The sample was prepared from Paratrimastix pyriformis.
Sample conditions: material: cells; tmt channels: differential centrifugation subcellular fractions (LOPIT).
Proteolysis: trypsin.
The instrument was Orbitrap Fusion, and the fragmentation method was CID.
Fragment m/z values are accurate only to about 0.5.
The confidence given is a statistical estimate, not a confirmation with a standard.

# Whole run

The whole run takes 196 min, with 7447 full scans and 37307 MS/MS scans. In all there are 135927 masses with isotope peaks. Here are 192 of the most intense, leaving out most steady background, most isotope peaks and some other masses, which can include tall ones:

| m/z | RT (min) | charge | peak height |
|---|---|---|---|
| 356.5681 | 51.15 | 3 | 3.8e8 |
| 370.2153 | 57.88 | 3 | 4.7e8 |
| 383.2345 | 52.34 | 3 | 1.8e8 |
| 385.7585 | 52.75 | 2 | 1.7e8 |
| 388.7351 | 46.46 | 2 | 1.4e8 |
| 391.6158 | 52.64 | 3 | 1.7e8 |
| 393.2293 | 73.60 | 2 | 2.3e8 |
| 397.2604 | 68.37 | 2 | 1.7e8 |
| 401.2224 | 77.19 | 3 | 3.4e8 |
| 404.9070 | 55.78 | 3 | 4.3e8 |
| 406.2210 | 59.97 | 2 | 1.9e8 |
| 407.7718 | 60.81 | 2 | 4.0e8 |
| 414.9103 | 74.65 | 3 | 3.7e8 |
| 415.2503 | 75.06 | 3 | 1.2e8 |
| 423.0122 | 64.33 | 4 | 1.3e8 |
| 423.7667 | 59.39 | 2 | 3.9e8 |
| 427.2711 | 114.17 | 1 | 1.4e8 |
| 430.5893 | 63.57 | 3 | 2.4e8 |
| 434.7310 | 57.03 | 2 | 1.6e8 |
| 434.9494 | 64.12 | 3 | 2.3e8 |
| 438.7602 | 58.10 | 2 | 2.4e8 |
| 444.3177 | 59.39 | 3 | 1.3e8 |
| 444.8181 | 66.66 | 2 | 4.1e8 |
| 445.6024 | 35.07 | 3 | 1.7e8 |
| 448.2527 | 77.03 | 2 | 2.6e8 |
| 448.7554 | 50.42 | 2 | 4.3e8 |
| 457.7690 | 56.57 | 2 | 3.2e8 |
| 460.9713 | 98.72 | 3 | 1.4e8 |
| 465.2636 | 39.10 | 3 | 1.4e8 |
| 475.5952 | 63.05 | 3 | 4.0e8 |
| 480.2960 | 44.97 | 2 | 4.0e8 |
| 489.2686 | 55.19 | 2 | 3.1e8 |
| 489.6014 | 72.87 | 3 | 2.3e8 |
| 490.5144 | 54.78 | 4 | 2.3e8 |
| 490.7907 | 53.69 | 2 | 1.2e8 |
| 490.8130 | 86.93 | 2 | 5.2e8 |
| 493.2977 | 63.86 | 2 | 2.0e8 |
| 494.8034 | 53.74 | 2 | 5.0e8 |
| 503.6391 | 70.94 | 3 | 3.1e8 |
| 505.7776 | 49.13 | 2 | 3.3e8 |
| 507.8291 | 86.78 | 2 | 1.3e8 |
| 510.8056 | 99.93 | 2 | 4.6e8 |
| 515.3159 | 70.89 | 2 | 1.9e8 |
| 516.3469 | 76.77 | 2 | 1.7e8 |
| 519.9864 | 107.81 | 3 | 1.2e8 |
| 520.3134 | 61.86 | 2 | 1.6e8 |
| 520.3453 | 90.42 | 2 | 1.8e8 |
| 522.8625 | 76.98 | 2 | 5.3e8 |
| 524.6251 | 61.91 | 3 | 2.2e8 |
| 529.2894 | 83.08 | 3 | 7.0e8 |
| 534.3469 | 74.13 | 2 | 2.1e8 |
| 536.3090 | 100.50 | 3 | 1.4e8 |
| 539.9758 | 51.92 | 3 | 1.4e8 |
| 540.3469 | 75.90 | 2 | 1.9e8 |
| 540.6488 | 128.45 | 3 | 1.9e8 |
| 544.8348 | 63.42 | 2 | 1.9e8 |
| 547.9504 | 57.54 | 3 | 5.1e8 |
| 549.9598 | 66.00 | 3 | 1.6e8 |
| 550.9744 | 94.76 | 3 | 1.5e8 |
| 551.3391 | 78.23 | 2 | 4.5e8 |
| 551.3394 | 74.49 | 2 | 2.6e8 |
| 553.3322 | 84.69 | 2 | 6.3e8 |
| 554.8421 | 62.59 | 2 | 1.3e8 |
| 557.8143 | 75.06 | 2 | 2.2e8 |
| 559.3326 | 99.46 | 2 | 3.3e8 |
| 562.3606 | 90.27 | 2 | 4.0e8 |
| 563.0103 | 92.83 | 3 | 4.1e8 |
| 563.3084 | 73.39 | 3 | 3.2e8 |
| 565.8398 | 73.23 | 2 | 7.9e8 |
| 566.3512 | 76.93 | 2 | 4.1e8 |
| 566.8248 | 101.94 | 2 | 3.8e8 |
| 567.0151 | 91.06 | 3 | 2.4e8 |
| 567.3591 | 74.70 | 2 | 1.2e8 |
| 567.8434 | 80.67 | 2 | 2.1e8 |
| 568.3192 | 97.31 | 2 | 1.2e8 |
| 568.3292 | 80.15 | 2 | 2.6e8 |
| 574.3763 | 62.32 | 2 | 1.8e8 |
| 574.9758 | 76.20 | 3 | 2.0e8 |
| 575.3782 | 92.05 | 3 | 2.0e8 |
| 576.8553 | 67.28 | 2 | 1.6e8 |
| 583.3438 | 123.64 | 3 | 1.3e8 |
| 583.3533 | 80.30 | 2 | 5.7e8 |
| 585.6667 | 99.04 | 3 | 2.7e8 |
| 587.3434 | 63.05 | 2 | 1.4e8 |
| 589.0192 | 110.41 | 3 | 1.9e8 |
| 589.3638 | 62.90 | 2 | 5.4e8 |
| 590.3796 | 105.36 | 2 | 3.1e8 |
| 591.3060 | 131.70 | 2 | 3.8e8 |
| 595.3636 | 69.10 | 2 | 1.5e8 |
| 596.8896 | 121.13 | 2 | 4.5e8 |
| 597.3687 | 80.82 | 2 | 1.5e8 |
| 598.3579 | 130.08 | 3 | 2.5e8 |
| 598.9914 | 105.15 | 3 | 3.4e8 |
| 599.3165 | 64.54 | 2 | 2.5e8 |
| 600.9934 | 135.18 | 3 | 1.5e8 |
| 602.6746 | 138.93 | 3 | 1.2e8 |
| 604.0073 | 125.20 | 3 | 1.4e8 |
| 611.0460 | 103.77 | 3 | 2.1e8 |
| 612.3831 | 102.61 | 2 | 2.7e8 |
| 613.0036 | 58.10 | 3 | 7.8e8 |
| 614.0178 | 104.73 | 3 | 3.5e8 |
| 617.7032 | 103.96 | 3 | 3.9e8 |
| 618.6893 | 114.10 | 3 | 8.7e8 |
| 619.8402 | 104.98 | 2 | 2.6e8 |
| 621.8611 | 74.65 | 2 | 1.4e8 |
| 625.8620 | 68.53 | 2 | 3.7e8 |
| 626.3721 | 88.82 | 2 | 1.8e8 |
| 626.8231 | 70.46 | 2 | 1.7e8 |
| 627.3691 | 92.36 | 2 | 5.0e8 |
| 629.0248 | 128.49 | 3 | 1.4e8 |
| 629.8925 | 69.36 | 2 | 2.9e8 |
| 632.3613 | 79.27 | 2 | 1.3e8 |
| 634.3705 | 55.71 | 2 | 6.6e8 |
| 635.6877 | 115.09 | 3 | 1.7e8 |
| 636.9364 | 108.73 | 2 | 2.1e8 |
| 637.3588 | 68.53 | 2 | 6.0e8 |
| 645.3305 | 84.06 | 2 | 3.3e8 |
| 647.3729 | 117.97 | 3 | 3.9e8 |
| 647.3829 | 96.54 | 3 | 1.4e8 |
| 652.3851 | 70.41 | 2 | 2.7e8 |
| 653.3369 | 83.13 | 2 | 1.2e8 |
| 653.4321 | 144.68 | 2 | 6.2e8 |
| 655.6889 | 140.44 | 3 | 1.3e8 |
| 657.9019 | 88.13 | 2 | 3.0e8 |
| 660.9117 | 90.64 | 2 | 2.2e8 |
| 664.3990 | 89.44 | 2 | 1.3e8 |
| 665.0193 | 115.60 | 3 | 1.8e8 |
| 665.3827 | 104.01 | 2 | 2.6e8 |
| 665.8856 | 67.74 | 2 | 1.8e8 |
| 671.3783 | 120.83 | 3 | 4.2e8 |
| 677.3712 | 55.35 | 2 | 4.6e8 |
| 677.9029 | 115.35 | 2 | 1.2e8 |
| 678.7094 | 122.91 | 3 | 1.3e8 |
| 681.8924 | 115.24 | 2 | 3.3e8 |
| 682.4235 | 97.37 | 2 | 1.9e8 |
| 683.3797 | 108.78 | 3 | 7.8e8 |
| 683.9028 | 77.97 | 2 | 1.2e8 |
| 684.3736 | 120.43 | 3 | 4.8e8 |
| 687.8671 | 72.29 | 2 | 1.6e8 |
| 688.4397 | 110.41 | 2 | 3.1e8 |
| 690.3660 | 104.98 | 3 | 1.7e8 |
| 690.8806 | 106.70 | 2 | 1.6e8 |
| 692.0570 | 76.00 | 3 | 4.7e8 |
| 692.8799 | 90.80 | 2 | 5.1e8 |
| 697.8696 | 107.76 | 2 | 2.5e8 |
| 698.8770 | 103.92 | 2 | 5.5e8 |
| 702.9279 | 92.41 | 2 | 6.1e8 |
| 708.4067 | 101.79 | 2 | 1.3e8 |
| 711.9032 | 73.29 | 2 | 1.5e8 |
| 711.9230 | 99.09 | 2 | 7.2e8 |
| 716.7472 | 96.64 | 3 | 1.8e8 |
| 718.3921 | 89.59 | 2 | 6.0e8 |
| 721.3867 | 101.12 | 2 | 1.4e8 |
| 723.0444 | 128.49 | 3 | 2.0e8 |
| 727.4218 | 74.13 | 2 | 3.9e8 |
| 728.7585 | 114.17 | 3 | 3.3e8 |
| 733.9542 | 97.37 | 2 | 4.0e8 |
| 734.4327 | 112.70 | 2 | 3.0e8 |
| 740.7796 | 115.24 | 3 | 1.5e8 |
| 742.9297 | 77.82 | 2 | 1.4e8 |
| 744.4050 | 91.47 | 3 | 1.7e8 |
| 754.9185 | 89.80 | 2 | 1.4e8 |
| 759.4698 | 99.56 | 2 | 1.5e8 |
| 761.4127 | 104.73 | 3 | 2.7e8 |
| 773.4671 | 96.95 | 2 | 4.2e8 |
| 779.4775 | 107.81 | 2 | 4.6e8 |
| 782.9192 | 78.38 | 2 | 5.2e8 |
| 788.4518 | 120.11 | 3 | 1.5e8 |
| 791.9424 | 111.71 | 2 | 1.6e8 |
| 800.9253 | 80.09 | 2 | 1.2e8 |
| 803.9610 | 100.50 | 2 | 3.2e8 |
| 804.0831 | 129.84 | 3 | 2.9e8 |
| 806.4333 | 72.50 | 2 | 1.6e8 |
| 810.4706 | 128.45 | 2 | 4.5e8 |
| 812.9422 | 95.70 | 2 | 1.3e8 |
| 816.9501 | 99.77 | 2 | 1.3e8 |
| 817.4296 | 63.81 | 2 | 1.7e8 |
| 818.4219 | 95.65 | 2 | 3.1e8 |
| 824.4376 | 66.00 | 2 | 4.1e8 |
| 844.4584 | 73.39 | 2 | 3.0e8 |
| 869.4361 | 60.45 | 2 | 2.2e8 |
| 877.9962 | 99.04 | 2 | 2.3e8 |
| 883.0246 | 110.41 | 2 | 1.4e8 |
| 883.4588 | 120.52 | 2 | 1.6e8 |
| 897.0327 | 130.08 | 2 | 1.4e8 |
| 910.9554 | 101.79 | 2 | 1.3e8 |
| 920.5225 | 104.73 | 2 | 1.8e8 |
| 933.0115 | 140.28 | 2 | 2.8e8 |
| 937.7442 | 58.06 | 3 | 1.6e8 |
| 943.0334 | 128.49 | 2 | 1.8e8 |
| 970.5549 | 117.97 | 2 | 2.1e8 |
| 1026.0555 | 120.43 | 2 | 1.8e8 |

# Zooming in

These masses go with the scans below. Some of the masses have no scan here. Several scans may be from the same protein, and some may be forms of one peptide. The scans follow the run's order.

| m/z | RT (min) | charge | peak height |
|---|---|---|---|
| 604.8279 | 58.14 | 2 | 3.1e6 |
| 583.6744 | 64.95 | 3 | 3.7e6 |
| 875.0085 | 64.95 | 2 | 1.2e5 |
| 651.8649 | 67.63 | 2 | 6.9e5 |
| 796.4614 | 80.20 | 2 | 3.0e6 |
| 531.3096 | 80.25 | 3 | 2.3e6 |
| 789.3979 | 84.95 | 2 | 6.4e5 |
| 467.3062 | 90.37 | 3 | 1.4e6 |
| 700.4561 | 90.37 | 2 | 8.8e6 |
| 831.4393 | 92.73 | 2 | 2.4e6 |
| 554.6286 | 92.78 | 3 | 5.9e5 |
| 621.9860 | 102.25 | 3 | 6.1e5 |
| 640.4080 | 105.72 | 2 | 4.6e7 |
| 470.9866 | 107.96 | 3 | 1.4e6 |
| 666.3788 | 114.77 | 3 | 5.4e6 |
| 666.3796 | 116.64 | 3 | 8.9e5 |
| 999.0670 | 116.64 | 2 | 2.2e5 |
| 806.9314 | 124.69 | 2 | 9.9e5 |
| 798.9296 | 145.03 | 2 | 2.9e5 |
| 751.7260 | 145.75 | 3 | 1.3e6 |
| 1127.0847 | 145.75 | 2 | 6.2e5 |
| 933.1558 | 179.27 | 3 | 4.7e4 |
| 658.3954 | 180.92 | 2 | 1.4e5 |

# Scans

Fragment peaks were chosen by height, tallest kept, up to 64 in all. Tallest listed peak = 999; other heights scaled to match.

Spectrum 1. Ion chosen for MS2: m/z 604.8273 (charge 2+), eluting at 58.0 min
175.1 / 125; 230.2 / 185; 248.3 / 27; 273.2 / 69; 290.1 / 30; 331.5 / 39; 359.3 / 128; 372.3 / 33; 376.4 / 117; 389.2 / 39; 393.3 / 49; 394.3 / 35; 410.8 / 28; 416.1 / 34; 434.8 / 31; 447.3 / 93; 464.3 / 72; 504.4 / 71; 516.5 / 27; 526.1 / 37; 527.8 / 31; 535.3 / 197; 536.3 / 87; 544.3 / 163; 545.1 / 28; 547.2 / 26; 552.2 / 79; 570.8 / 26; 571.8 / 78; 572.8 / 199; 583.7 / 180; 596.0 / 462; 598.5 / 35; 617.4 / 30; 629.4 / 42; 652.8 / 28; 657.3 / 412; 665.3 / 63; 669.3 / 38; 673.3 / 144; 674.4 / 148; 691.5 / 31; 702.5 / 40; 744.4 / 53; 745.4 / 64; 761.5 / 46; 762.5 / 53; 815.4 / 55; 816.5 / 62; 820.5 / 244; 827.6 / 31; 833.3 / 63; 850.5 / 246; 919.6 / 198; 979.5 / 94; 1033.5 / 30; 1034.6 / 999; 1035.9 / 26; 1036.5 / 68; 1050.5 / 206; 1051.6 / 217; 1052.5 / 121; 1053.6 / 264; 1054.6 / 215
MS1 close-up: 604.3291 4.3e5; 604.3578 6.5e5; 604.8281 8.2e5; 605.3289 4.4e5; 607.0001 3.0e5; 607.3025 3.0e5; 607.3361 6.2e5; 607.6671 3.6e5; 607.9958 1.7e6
Peak identities: 175.1 [y1], 290.1 [y2], 389.2 [y3], 504.4 [y4], 674.4 [y6], 745.4 [y7], 816.5 [y8], 393.3 [b1], 464.3 [b2], 535.3 [b3], 820.5 [b6], 919.6 [b7], 1034.6 [b8], 273.2 [y2-NH3], 372.3 [y3-NH3], 544.3 [y5-NH3], 657.3 [y6-NH3], 447.3 [b2-NH3], 596.0 [precursor-H2O(2+)], 536.3 [b3 iso1], 545.1 [y5-NH3 iso1]
Peptide call: [TMT6plex]-YAALGDVDR
Est. probability: 0.55
Runners-up: [TMT6plex]-YAALGDDVR [0.15]; none of these [0.30]
The order of two neighbouring residues is in doubt.

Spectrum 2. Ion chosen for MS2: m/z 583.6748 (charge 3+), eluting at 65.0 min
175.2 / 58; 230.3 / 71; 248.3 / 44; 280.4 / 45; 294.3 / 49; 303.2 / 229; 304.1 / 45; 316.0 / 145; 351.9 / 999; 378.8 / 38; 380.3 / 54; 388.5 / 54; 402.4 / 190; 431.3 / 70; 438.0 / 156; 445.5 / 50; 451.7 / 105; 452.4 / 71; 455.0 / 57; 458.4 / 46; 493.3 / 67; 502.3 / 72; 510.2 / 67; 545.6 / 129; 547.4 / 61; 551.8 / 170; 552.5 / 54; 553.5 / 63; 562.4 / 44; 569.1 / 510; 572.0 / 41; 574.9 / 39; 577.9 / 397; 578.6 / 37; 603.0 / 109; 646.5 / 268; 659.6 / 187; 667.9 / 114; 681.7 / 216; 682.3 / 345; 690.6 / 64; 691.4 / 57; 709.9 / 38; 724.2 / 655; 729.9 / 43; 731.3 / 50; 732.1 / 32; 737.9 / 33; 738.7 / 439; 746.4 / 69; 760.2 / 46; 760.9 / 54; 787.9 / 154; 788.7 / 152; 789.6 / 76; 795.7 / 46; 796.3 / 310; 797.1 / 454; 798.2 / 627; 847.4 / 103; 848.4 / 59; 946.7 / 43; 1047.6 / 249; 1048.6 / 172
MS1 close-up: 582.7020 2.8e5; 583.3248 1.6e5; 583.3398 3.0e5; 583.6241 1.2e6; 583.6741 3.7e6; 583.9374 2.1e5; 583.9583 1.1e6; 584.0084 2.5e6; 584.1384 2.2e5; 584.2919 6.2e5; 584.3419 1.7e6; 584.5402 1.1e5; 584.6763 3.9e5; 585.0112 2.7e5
Peak identities: 175.2 [y1], 458.4 [y4], 746.4 [y6], 847.4 [y7], 946.7 [y8], 1047.6 [y9], 351.9 [b2(2+)], 402.4 [b3(2+)], 451.7 [b4(2+)], 502.3 [b5(2+)], 646.5 [b7(2+)], 682.3 [b8(2+)], 738.7 [b9(2+)], 787.9 [b10(2+)], 577.9 [precursor-H2O(3+)], 848.4 [y7 iso1], 1048.6 [y9 iso1]
Peptide call: [TMT6plex]-K[TMT6plex]DTVTC[Carbamidomethyl]QALVR
Est. probability: 0.99
Runners-up: -

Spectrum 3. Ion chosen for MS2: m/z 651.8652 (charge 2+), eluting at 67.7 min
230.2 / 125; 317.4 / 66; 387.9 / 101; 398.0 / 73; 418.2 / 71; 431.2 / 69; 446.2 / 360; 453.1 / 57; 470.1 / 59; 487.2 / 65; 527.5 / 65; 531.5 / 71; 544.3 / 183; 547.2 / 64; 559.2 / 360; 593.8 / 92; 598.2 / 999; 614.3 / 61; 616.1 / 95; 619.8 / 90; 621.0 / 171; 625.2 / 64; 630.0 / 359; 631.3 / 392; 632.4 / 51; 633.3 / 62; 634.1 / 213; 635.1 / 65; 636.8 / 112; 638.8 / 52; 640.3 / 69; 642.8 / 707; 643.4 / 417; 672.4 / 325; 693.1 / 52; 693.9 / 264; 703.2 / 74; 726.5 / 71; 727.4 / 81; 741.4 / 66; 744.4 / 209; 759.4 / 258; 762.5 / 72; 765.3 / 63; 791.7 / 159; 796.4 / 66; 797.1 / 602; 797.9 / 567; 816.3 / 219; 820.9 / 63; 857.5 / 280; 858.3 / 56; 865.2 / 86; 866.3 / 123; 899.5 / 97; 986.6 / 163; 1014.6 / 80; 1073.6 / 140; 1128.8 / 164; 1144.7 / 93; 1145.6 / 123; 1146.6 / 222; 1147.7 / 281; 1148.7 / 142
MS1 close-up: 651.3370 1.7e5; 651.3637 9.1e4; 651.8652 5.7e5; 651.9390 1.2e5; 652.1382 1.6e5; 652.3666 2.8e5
Peak identities: 487.2 [y4], 544.3 [y5], 631.3 [y6], 744.4 [y7], 857.5 [y8], 986.6 [y9], 446.2 [b2], 559.2 [b3], 672.4 [b4], 759.4 [b5], 816.3 [b6], 1014.6 [b8], 470.1 [y4-NH3], 614.3 [y6-NH3], 726.5 [y7-H2O], 727.4 [y7-NH3], 741.4 [b5-H2O], 418.2 [a2], 642.8 [precursor-H2O(2+)], 632.4 [y6 iso1]
Peptide call: [TMT6plex]-SELLSGPTNR
Est. probability: 0.99
Runners-up: -

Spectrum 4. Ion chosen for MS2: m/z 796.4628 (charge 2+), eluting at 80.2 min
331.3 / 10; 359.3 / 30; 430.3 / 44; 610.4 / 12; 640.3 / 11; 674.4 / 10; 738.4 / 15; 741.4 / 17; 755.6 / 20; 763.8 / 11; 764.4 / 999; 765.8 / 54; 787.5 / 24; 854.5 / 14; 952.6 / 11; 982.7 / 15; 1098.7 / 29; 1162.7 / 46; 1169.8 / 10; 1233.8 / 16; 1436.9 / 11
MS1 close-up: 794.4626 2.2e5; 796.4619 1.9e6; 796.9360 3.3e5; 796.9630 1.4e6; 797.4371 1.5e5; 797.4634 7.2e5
Peak identities: 610.4 [y3], 738.4 [y4], 1162.7 [y8], 430.3 [b2], 741.4 [b5], 854.5 [b6], 331.3 [a1], 787.5 [precursor-H2O(2+)]
Peptide call: [TMT6plex]-EAPLTIQSM[Oxidation]K[TMT6plex]
Est. probability: 0.90
Runners-up: -

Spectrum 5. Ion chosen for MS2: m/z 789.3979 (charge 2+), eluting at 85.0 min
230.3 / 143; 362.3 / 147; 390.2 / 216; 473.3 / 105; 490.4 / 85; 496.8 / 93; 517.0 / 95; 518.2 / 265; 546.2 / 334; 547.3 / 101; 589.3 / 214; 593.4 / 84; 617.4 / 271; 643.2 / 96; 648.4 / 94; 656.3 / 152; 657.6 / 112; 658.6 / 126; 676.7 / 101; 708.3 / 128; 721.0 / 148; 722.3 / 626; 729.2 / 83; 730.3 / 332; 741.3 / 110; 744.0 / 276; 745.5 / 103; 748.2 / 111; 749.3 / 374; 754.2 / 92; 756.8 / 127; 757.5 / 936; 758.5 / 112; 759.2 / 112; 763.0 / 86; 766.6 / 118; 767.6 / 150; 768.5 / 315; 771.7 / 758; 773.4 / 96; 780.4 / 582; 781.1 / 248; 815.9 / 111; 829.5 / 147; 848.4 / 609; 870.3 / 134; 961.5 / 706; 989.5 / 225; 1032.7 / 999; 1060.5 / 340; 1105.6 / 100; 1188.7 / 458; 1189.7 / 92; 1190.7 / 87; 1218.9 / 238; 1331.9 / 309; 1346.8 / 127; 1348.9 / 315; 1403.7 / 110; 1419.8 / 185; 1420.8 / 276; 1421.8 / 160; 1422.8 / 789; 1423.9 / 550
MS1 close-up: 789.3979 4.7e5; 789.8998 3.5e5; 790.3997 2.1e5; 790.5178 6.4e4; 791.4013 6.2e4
Peak identities: 546.2 [y4], 617.4 [y5], 730.3 [y6], 829.5 [y7], 989.5 [y8], 1060.5 [y9], 1188.7 [y10], 390.2 [b1], 518.2 [b2], 589.3 [b3], 749.3 [b4], 848.4 [b5], 961.5 [b6], 1346.8 [b9], 1403.7 [b10], 362.3 [a1], 490.4 [a2], 780.4 [precursor-H2O(2+)], 547.3 [y4 iso1], 1189.7 [y10 iso1]
Peptide call: [TMT6plex]-C[Carbamidomethyl]QAC[Carbamidomethyl]VLAWQGR
Est. probability: 0.99
Runners-up: -

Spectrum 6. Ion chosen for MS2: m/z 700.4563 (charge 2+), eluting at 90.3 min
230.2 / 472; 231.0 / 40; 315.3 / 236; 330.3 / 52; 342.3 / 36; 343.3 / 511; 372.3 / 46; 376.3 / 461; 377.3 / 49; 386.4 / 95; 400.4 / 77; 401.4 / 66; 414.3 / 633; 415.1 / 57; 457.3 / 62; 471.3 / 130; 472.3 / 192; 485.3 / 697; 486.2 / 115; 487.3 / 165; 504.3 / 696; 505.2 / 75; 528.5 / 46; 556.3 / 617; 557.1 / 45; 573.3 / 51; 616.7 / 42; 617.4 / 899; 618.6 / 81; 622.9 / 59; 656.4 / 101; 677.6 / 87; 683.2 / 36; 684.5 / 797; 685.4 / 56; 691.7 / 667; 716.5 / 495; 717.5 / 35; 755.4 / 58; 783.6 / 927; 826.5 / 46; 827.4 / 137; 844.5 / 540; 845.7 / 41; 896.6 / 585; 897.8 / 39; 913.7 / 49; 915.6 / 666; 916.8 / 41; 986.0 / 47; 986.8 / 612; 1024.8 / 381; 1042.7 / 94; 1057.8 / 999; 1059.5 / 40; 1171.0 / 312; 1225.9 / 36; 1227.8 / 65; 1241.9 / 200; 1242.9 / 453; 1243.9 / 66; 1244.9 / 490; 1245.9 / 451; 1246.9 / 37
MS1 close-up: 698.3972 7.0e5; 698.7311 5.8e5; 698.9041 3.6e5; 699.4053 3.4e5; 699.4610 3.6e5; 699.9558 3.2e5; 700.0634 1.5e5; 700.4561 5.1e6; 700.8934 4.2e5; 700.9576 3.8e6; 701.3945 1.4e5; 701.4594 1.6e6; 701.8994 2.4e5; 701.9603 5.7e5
Peak identities: 376.3 [y1], 504.3 [y2], 617.4 [y3], 716.5 [y4], 844.5 [y5], 915.6 [y6], 986.8 [y7], 1057.8 [y8], 343.3 [b1], 414.3 [b2], 485.3 [b3], 556.3 [b4], 684.5 [b5], 783.6 [b6], 896.6 [b7], 1024.8 [b8], 487.3 [y2-NH3], 315.3 [a1], 386.4 [a2], 457.3 [a3], 528.5 [a4], 656.4 [a5], 691.7 [precursor-H2O(2+)], 377.3 [y1 iso1], 415.1 [b2 iso1], 486.2 [b3 iso1], 505.2 [y2 iso1], 557.1 [b4 iso1], 618.6 [y3 iso1], 685.4 [b5 iso1], 717.5 [y4 iso1], 845.7 [y5 iso1]
Peptide call: [TMT6plex]-LAAAQVIQK[TMT6plex]
Est. probability: 0.99
Runners-up: -

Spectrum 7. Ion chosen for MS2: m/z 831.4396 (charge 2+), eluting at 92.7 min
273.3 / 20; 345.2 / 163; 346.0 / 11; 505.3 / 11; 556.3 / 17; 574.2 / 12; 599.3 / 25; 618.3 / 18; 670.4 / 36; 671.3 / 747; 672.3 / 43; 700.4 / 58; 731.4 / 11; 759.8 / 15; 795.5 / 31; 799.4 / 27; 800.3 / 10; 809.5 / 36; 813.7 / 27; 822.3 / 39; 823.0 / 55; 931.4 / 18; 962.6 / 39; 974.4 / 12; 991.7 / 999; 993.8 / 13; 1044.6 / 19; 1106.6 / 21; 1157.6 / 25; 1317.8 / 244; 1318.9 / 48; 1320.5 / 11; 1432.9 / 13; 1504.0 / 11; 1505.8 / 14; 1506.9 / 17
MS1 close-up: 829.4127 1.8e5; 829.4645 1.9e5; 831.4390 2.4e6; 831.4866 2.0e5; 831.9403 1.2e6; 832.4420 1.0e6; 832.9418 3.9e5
Peak identities: 505.3 [y5], 991.7 [y9], 1106.6 [y10], 1317.8 [y12], 345.2 [b1], 556.3 [b3], 671.3 [b4], 1157.6 [b8], 822.3 [precursor-H2O(2+)], 672.3 [b4 iso1], 1318.9 [y12 iso1]
Peptide call: [TMT6plex]-DPNDPYLLTGATR
Est. probability: 0.99
Runners-up: -

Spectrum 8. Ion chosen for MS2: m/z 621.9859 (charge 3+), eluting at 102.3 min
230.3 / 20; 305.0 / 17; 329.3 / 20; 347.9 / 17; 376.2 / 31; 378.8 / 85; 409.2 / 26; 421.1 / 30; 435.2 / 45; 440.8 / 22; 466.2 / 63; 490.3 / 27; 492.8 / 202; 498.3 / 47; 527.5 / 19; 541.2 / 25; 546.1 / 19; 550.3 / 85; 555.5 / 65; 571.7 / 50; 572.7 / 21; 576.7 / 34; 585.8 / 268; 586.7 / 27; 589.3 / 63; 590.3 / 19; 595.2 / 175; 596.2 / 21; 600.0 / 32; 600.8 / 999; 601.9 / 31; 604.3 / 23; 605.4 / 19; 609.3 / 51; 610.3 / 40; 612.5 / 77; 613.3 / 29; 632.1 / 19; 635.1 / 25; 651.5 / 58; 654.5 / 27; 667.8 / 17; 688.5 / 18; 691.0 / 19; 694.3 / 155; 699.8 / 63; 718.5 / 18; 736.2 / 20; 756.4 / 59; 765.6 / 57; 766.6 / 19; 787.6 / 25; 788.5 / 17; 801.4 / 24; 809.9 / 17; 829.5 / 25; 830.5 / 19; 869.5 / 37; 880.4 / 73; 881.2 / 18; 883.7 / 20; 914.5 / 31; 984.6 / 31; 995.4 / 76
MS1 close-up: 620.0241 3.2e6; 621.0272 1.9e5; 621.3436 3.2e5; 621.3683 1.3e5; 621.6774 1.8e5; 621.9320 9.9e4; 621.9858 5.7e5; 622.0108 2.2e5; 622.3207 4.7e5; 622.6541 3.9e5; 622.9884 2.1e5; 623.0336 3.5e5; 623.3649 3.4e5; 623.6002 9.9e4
Peak identities: 409.2 [y3], 466.2 [y4], 595.2 [y5], 694.3 [y6], 880.4 [y8], 440.8 [y8(2+)], 995.4 [y9], 498.3 [y9(2+)], 609.3 [b3], 756.4 [b4], 378.8 [b4(2+)], 869.5 [b5], 435.2 [b5(2+)], 984.6 [b6], 492.8 [b6(2+)], 550.3 [b7(2+)], 585.8 [b8(2+)], 699.8 [b10(2+)], 596.2 [y5 iso1], 881.2 [y8 iso1]
Peptide call: [TMT6plex]-HLEFLDN[Deamidated]AVEGYAR
Est. probability: 0.99
Runners-up: -

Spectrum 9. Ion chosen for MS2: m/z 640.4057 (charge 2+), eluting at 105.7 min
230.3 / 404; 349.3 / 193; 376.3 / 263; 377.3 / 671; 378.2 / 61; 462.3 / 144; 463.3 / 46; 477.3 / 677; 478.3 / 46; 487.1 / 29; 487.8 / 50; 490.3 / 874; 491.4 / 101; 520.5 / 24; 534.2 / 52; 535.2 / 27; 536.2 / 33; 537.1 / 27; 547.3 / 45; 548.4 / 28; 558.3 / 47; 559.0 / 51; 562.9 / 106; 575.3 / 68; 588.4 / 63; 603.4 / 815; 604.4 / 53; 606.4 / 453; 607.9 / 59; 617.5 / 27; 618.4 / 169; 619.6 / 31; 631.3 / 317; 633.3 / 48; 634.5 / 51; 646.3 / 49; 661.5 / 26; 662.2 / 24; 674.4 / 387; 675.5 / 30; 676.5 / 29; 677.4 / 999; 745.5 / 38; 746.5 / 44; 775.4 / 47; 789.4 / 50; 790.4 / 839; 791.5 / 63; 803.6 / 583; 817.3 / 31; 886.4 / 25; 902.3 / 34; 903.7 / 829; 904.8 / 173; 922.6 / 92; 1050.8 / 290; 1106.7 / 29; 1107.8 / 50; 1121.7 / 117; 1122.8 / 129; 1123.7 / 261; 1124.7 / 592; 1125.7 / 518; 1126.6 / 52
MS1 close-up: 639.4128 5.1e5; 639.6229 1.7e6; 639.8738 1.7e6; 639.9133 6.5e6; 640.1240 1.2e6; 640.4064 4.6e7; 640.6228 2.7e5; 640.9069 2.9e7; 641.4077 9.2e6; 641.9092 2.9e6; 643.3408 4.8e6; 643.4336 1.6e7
Peak identities: 376.3 [y1], 477.3 [y2], 606.4 [y3], 677.4 [y4], 790.4 [y5], 903.7 [y6], 377.3 [b1], 490.3 [b2], 603.4 [b3], 674.4 [b4], 803.6 [b5], 588.4 [y3-H2O], 349.3 [a1], 462.3 [a2], 575.3 [a3], 631.3 [precursor-H2O(2+)], 378.2 [b1 iso1], 478.3 [y2 iso1], 491.4 [b2 iso1], 604.4 [b3 iso1], 675.5 [b4 iso1], 791.5 [y5 iso1], 904.8 [y6 iso1]
Peptide call: [TMT6plex]-FLLAETK[TMT6plex]
Est. probability: 0.95
Runners-up: -

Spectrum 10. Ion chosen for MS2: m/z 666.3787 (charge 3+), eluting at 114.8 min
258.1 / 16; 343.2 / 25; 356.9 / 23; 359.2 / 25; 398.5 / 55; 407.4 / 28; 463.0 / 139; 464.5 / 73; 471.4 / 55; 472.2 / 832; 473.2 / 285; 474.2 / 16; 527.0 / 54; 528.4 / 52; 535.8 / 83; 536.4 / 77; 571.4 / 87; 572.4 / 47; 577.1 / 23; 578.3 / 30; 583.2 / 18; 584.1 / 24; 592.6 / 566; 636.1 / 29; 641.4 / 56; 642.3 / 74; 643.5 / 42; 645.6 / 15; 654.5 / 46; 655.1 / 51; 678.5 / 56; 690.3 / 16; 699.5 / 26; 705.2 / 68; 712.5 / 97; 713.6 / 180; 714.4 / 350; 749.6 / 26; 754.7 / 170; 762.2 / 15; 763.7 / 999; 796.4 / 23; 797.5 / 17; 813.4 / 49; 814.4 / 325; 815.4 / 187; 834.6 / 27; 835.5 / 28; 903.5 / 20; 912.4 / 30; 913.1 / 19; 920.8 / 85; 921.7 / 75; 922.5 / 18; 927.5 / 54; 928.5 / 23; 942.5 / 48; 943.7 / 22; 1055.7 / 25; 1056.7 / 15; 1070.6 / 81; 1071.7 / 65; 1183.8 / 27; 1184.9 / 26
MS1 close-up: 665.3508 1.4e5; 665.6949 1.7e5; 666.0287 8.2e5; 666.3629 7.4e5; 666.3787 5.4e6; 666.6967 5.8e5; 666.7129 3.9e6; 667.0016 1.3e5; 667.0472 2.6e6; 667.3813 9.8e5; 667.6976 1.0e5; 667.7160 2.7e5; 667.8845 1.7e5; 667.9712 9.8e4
Peak identities: 472.2 [y4], 571.4 [y5], 642.3 [y6], 699.5 [y7], 814.4 [y8], 927.5 [y9], 464.5 [y9(2+)], 1055.7 [y10], 471.4 [b3], 641.4 [b5], 712.5 [b6], 813.4 [b7], 942.5 [b8], 1070.6 [b9], 535.8 [b9(2+)], 1183.8 [b10], 592.6 [b10(2+)], 678.5 [b12(2+)], 713.6 [b13(2+)], 763.7 [b14(2+) or y15(2+)], 473.2 [y4 iso1], 815.4 [y8 iso1], 928.5 [y9 iso1], 943.7 [b8 iso1], 1056.7 [y10 iso1], 1071.7 [b9 iso1]
Peptide call: [TMT6plex]-GLAGLATEQIN[Deamidated]GAVPTVR
Est. probability: 0.98
Runners-up: -

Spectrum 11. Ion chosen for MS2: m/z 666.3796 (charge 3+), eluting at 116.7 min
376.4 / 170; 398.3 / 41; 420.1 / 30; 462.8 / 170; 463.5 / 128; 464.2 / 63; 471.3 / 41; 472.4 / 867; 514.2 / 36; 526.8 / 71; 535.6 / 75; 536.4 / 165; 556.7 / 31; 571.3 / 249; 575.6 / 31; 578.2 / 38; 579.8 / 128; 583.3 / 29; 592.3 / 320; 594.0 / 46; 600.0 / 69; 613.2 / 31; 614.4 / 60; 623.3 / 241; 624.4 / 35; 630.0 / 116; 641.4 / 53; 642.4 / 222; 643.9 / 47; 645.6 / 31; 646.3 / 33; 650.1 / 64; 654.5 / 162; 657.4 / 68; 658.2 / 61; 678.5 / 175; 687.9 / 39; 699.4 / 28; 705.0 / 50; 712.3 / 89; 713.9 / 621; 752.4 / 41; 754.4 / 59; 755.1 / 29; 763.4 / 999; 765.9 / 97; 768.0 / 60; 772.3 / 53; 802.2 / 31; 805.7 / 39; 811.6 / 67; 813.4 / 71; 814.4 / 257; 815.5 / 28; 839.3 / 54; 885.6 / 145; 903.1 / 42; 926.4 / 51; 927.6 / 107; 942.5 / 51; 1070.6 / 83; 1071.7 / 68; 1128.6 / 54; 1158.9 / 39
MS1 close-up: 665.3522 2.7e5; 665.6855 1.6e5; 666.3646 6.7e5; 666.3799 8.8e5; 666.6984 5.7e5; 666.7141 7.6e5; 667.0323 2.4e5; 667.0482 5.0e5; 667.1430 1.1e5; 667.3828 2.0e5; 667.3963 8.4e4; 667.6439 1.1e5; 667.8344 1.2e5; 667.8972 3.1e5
The same precursor as scan 10, but 2 min later. Recurring here: that scan's b13(2+), y4, y5, y6, y7, y8, y9 and y9(2+).
Peak identities: 472.4 [y4], 571.3 [y5], 642.4 [y6], 699.4 [y7], 814.4 [y8], 927.6 [y9], 464.2 [y9(2+)], 471.3 [b3], 641.4 [b5], 712.3 [b6], 813.4 [b7], 942.5 [b8], 1070.6 [b9], 592.3 [b10(2+)], 678.5 [b12(2+)], 713.9 [b13(2+)], 763.4 [b14(2+)], 623.3 [b5-H2O], 815.5 [y8 iso1], 1071.7 [b9 iso1]
Peptide call: [TMT6plex]-GLAGLATEQIN[Deamidated]GAVPTVR
Est. probability: 0.95
Runners-up: -

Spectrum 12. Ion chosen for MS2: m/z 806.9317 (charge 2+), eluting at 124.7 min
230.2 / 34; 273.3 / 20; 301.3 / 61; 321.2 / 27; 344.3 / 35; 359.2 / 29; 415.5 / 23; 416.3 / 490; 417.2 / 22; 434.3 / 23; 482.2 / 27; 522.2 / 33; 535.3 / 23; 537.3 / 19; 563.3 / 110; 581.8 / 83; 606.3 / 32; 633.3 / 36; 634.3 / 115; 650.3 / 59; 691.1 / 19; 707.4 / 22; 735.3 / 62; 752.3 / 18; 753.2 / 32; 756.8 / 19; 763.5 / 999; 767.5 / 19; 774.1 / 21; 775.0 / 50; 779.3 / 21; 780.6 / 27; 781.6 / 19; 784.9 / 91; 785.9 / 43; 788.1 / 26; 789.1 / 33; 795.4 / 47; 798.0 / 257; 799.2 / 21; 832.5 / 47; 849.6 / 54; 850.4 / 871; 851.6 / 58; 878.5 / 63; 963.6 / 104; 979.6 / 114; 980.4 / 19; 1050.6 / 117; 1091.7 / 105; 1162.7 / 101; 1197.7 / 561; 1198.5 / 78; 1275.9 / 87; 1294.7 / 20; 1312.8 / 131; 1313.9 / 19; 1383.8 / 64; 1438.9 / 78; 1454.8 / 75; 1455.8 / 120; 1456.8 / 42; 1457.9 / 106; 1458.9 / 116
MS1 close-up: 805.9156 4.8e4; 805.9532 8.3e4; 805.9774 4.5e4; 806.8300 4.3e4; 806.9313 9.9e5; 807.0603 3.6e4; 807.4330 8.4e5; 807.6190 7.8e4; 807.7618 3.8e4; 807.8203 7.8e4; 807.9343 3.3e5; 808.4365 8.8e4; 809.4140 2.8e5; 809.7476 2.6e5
Peak identities: 522.2 [y4], 650.3 [y5], 763.5 [y6], 878.5 [y7], 979.6 [y8], 1050.6 [y9], 1197.7 [y10], 1312.8 [y11], 301.3 [b1], 416.3 [b2], 563.3 [b3], 634.3 [b4], 735.3 [b5], 850.4 [b6], 963.6 [b7], 1091.7 [b8], 1162.7 [b9], 1275.9 [b10], 1438.9 [b11], 321.2 [y2-NH3], 434.3 [y3-NH3], 633.3 [y5-NH3], 1294.7 [y11-H2O], 832.5 [b6-H2O], 273.3 [a1], 535.3 [a3], 606.3 [a4], 707.4 [a5], 798.0 [precursor-H2O(2+)], 417.2 [b2 iso1], 851.6 [b6 iso1], 980.4 [y8 iso1], 1198.5 [y10 iso1], 1313.9 [y11 iso1]
Peptide call: [TMT6plex]-ADFATDIQALYR
Est. probability: 0.99
Runners-up: -

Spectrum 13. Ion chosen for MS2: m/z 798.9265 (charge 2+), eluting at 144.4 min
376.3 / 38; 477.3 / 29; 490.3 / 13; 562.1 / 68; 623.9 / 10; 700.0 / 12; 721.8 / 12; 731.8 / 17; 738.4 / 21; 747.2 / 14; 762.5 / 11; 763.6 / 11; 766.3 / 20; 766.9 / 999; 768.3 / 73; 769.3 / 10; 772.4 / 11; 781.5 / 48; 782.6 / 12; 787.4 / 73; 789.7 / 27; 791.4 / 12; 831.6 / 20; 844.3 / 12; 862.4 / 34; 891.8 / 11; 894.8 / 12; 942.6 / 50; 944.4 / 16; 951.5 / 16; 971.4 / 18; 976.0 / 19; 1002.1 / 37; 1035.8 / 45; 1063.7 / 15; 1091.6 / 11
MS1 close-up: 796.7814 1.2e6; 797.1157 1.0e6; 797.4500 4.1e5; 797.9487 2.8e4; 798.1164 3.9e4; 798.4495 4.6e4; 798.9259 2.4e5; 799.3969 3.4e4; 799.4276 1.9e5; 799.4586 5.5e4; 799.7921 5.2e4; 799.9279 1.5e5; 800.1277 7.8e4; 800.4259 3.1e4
Peak identities: 766.9 [y6], 1035.8 [y9], 562.1 [b3]
Peptide call: [TMT6plex]-GC[Carbamidomethyl]DVLGLFM[Oxidation]ALR
Est. probability: 0.90
Runners-up: -

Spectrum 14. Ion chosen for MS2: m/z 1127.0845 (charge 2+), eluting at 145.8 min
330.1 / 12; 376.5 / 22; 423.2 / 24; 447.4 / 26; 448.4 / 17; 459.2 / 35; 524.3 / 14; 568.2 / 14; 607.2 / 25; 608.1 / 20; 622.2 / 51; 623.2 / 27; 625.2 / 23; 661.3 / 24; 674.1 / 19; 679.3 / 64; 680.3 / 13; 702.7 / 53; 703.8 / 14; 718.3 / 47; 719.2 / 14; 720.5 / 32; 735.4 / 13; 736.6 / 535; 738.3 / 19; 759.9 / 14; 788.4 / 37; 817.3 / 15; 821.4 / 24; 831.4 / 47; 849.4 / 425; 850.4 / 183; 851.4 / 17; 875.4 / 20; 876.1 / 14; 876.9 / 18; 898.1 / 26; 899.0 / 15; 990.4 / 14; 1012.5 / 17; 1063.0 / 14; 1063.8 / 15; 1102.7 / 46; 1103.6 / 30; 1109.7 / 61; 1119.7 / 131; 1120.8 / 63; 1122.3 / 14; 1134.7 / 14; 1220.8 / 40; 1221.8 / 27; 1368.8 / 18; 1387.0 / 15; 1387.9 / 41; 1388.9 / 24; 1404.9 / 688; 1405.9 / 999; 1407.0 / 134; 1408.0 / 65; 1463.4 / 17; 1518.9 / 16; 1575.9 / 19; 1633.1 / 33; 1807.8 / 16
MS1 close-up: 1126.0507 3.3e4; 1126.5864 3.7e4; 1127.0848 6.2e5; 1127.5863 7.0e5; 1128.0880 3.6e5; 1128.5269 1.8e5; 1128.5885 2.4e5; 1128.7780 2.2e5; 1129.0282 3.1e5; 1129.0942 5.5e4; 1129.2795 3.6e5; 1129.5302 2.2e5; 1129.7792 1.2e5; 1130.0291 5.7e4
Peak identities: 376.5 [y1], 447.4 [y2], 875.4 [y6], 1119.7 [y8], 1220.8 [y9], 1404.9 [y11], 898.1 [y15(2+)], 459.2 [b4], 622.2 [b5], 679.3 [b6], 736.6 [b7], 849.4 [b8], 1102.7 [y8-NH3], 1387.9 [y11-NH3], 661.3 [b6-H2O], 718.3 [b7-H2O], 831.4 [b8-H2O], 821.4 [a8], 623.2 [b5 iso1], 680.3 [b6 iso1], 719.2 [b7-H2O iso1], 850.4 [b8 iso1], 1103.6 [y8-NH3 iso1], 1120.8 [y8 iso1], 1221.8 [y9 iso1], 1388.9 [y11-NH3 iso1]
Peptide call: [Acetyl]-STLDYGGLPSTPFSNNIAK[TMT6plex]
Est. probability: 0.99
Runners-up: -

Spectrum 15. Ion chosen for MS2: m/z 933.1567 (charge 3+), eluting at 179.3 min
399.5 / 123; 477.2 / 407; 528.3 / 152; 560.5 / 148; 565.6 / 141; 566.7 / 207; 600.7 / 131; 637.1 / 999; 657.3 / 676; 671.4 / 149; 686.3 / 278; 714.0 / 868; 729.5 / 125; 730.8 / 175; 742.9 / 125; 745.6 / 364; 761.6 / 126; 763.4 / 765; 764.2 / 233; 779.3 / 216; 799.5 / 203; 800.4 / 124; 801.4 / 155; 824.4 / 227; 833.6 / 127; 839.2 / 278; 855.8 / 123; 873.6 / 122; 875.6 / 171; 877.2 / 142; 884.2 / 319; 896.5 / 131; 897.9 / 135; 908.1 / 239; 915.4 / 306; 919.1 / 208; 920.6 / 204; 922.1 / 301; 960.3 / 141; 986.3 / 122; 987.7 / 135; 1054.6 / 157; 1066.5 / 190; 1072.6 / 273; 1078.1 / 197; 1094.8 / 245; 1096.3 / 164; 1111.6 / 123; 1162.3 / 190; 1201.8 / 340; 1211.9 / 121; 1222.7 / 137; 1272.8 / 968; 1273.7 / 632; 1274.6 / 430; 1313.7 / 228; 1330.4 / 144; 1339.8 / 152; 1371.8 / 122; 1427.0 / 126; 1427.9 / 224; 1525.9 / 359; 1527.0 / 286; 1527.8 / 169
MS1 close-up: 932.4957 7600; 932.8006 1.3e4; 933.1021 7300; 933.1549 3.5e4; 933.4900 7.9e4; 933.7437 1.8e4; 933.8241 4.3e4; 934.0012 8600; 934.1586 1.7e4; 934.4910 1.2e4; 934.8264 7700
Peak identities: no ion series assigned
Peptide call: no peptide assigned

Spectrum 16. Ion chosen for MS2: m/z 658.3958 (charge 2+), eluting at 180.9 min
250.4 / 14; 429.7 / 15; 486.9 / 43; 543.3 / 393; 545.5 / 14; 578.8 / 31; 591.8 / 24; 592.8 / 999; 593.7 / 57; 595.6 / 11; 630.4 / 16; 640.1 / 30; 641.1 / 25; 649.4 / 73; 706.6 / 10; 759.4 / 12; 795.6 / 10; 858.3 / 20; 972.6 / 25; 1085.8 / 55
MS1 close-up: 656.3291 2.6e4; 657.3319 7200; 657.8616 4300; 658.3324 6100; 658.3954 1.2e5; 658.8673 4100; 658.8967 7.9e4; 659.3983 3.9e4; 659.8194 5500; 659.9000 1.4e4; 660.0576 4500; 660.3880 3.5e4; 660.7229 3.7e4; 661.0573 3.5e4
Peak identities: 759.4 [b5], 858.3 [b6], 972.6 [b7], 1085.8 [b8], 649.4 [precursor-H2O(2+)]
Peptide call: [TMT6plex]-GFDPIVNLVL
Est. probability: 0.90
Runners-up: -

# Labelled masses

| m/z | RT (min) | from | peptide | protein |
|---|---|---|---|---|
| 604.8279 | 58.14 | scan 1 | [TMT6plex]-YAALGDVDR (uncertain) | - |
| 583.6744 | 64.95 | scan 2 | [TMT6plex]-K[TMT6plex]DTVTC[Carbamidomethyl]QALVR | non-specific serine/threonine protein kinase (A0ABQ8UD33) |
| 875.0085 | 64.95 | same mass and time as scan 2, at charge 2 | [TMT6plex]-K[TMT6plex]DTVTC[Carbamidomethyl]QALVR | non-specific serine/threonine protein kinase (A0ABQ8UD33) |
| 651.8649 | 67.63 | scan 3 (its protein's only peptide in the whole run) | [TMT6plex]-SELLSGPTNR | F-box domain-containing protein (A0ABQ8URP7) (rests on one peptide) |
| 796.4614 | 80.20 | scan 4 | [TMT6plex]-EAPLTIQSM[Oxidation]K[TMT6plex] | Lupus La protein (A0ABQ8UE43) |
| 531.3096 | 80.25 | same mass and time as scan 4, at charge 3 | [TMT6plex]-EAPLTIQSM[Oxidation]K[TMT6plex] | Lupus La protein (A0ABQ8UE43) |
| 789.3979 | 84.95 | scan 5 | [TMT6plex]-C[Carbamidomethyl]QAC[Carbamidomethyl]VLAWQGR | non-specific serine/threonine protein kinase (A0ABQ8UD33) |
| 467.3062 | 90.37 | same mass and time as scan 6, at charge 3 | [TMT6plex]-LAAAQVIQK[TMT6plex] | non-specific serine/threonine protein kinase (A0ABQ8UD33) |
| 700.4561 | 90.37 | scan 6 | [TMT6plex]-LAAAQVIQK[TMT6plex] | non-specific serine/threonine protein kinase (A0ABQ8UD33) |
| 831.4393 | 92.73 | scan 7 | [TMT6plex]-DPNDPYLLTGATR | U6 snRNA-associated Sm protein LSm7 (A0ABQ8UQI8) |
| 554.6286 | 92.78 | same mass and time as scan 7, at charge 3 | [TMT6plex]-DPNDPYLLTGATR | U6 snRNA-associated Sm protein LSm7 (A0ABQ8UQI8) |
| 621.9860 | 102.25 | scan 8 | [TMT6plex]-HLEFLDN[Deamidated]AVEGYAR | Lupus La protein (A0ABQ8UE43) |
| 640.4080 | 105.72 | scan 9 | [TMT6plex]-FLLAETK[TMT6plex] | Lupus La protein (A0ABQ8UE43) |
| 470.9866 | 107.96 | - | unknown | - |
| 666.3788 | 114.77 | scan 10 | [TMT6plex]-GLAGLATEQIN[Deamidated]GAVPTVR | Lupus La protein (A0ABQ8UE43) |
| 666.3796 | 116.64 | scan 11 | [TMT6plex]-GLAGLATEQIN[Deamidated]GAVPTVR | Lupus La protein (A0ABQ8UE43) |
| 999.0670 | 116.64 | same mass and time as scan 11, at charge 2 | [TMT6plex]-GLAGLATEQIN[Deamidated]GAVPTVR | Lupus La protein (A0ABQ8UE43) |
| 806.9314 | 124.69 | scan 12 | [TMT6plex]-ADFATDIQALYR | non-specific serine/threonine protein kinase (A0ABQ8UD33) |
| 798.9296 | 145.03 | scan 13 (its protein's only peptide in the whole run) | [TMT6plex]-GC[Carbamidomethyl]DVLGLFM[Oxidation]ALR | BOS complex subunit TMEM147 (A0ABQ8UTJ4) (rests on one peptide) |
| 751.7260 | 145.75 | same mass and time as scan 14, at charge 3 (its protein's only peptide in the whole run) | [Acetyl]-STLDYGGLPSTPFSNNIAK[TMT6plex] | Uncharacterized protein (A0ABQ8U8N3) (rests on one peptide) |
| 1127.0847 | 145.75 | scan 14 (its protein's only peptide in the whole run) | [Acetyl]-STLDYGGLPSTPFSNNIAK[TMT6plex] | Uncharacterized protein (A0ABQ8U8N3) (rests on one peptide) |
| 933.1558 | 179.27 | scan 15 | unknown | - |
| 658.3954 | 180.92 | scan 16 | [TMT6plex]-GFDPIVNLVL | U6 snRNA-associated Sm protein LSm7 (A0ABQ8UQI8) |

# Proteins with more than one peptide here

- Scans 2, 5, 6 and 12: 4 peptides of non-specific serine/threonine protein kinase (PAPYR_7445, A0ABQ8UD33). These scans cover residues 680-691, 731-739, 760-770 and 778-788 of its 1125 residues.
- Scans 4, 8, 9, 10 and 11: 4 peptides of Lupus La protein (PAPYR_6910, A0ABQ8UE43). These scans cover residues 42-48, 178-187, 240-253 and 263-280 of its 333 residues.
- Scans 7 and 16: 2 peptides of U6 snRNA-associated Sm protein LSm7 (PAPYR_1993, A0ABQ8UQI8). These scans cover residues 53-62 and 71-83 of its 115 residues.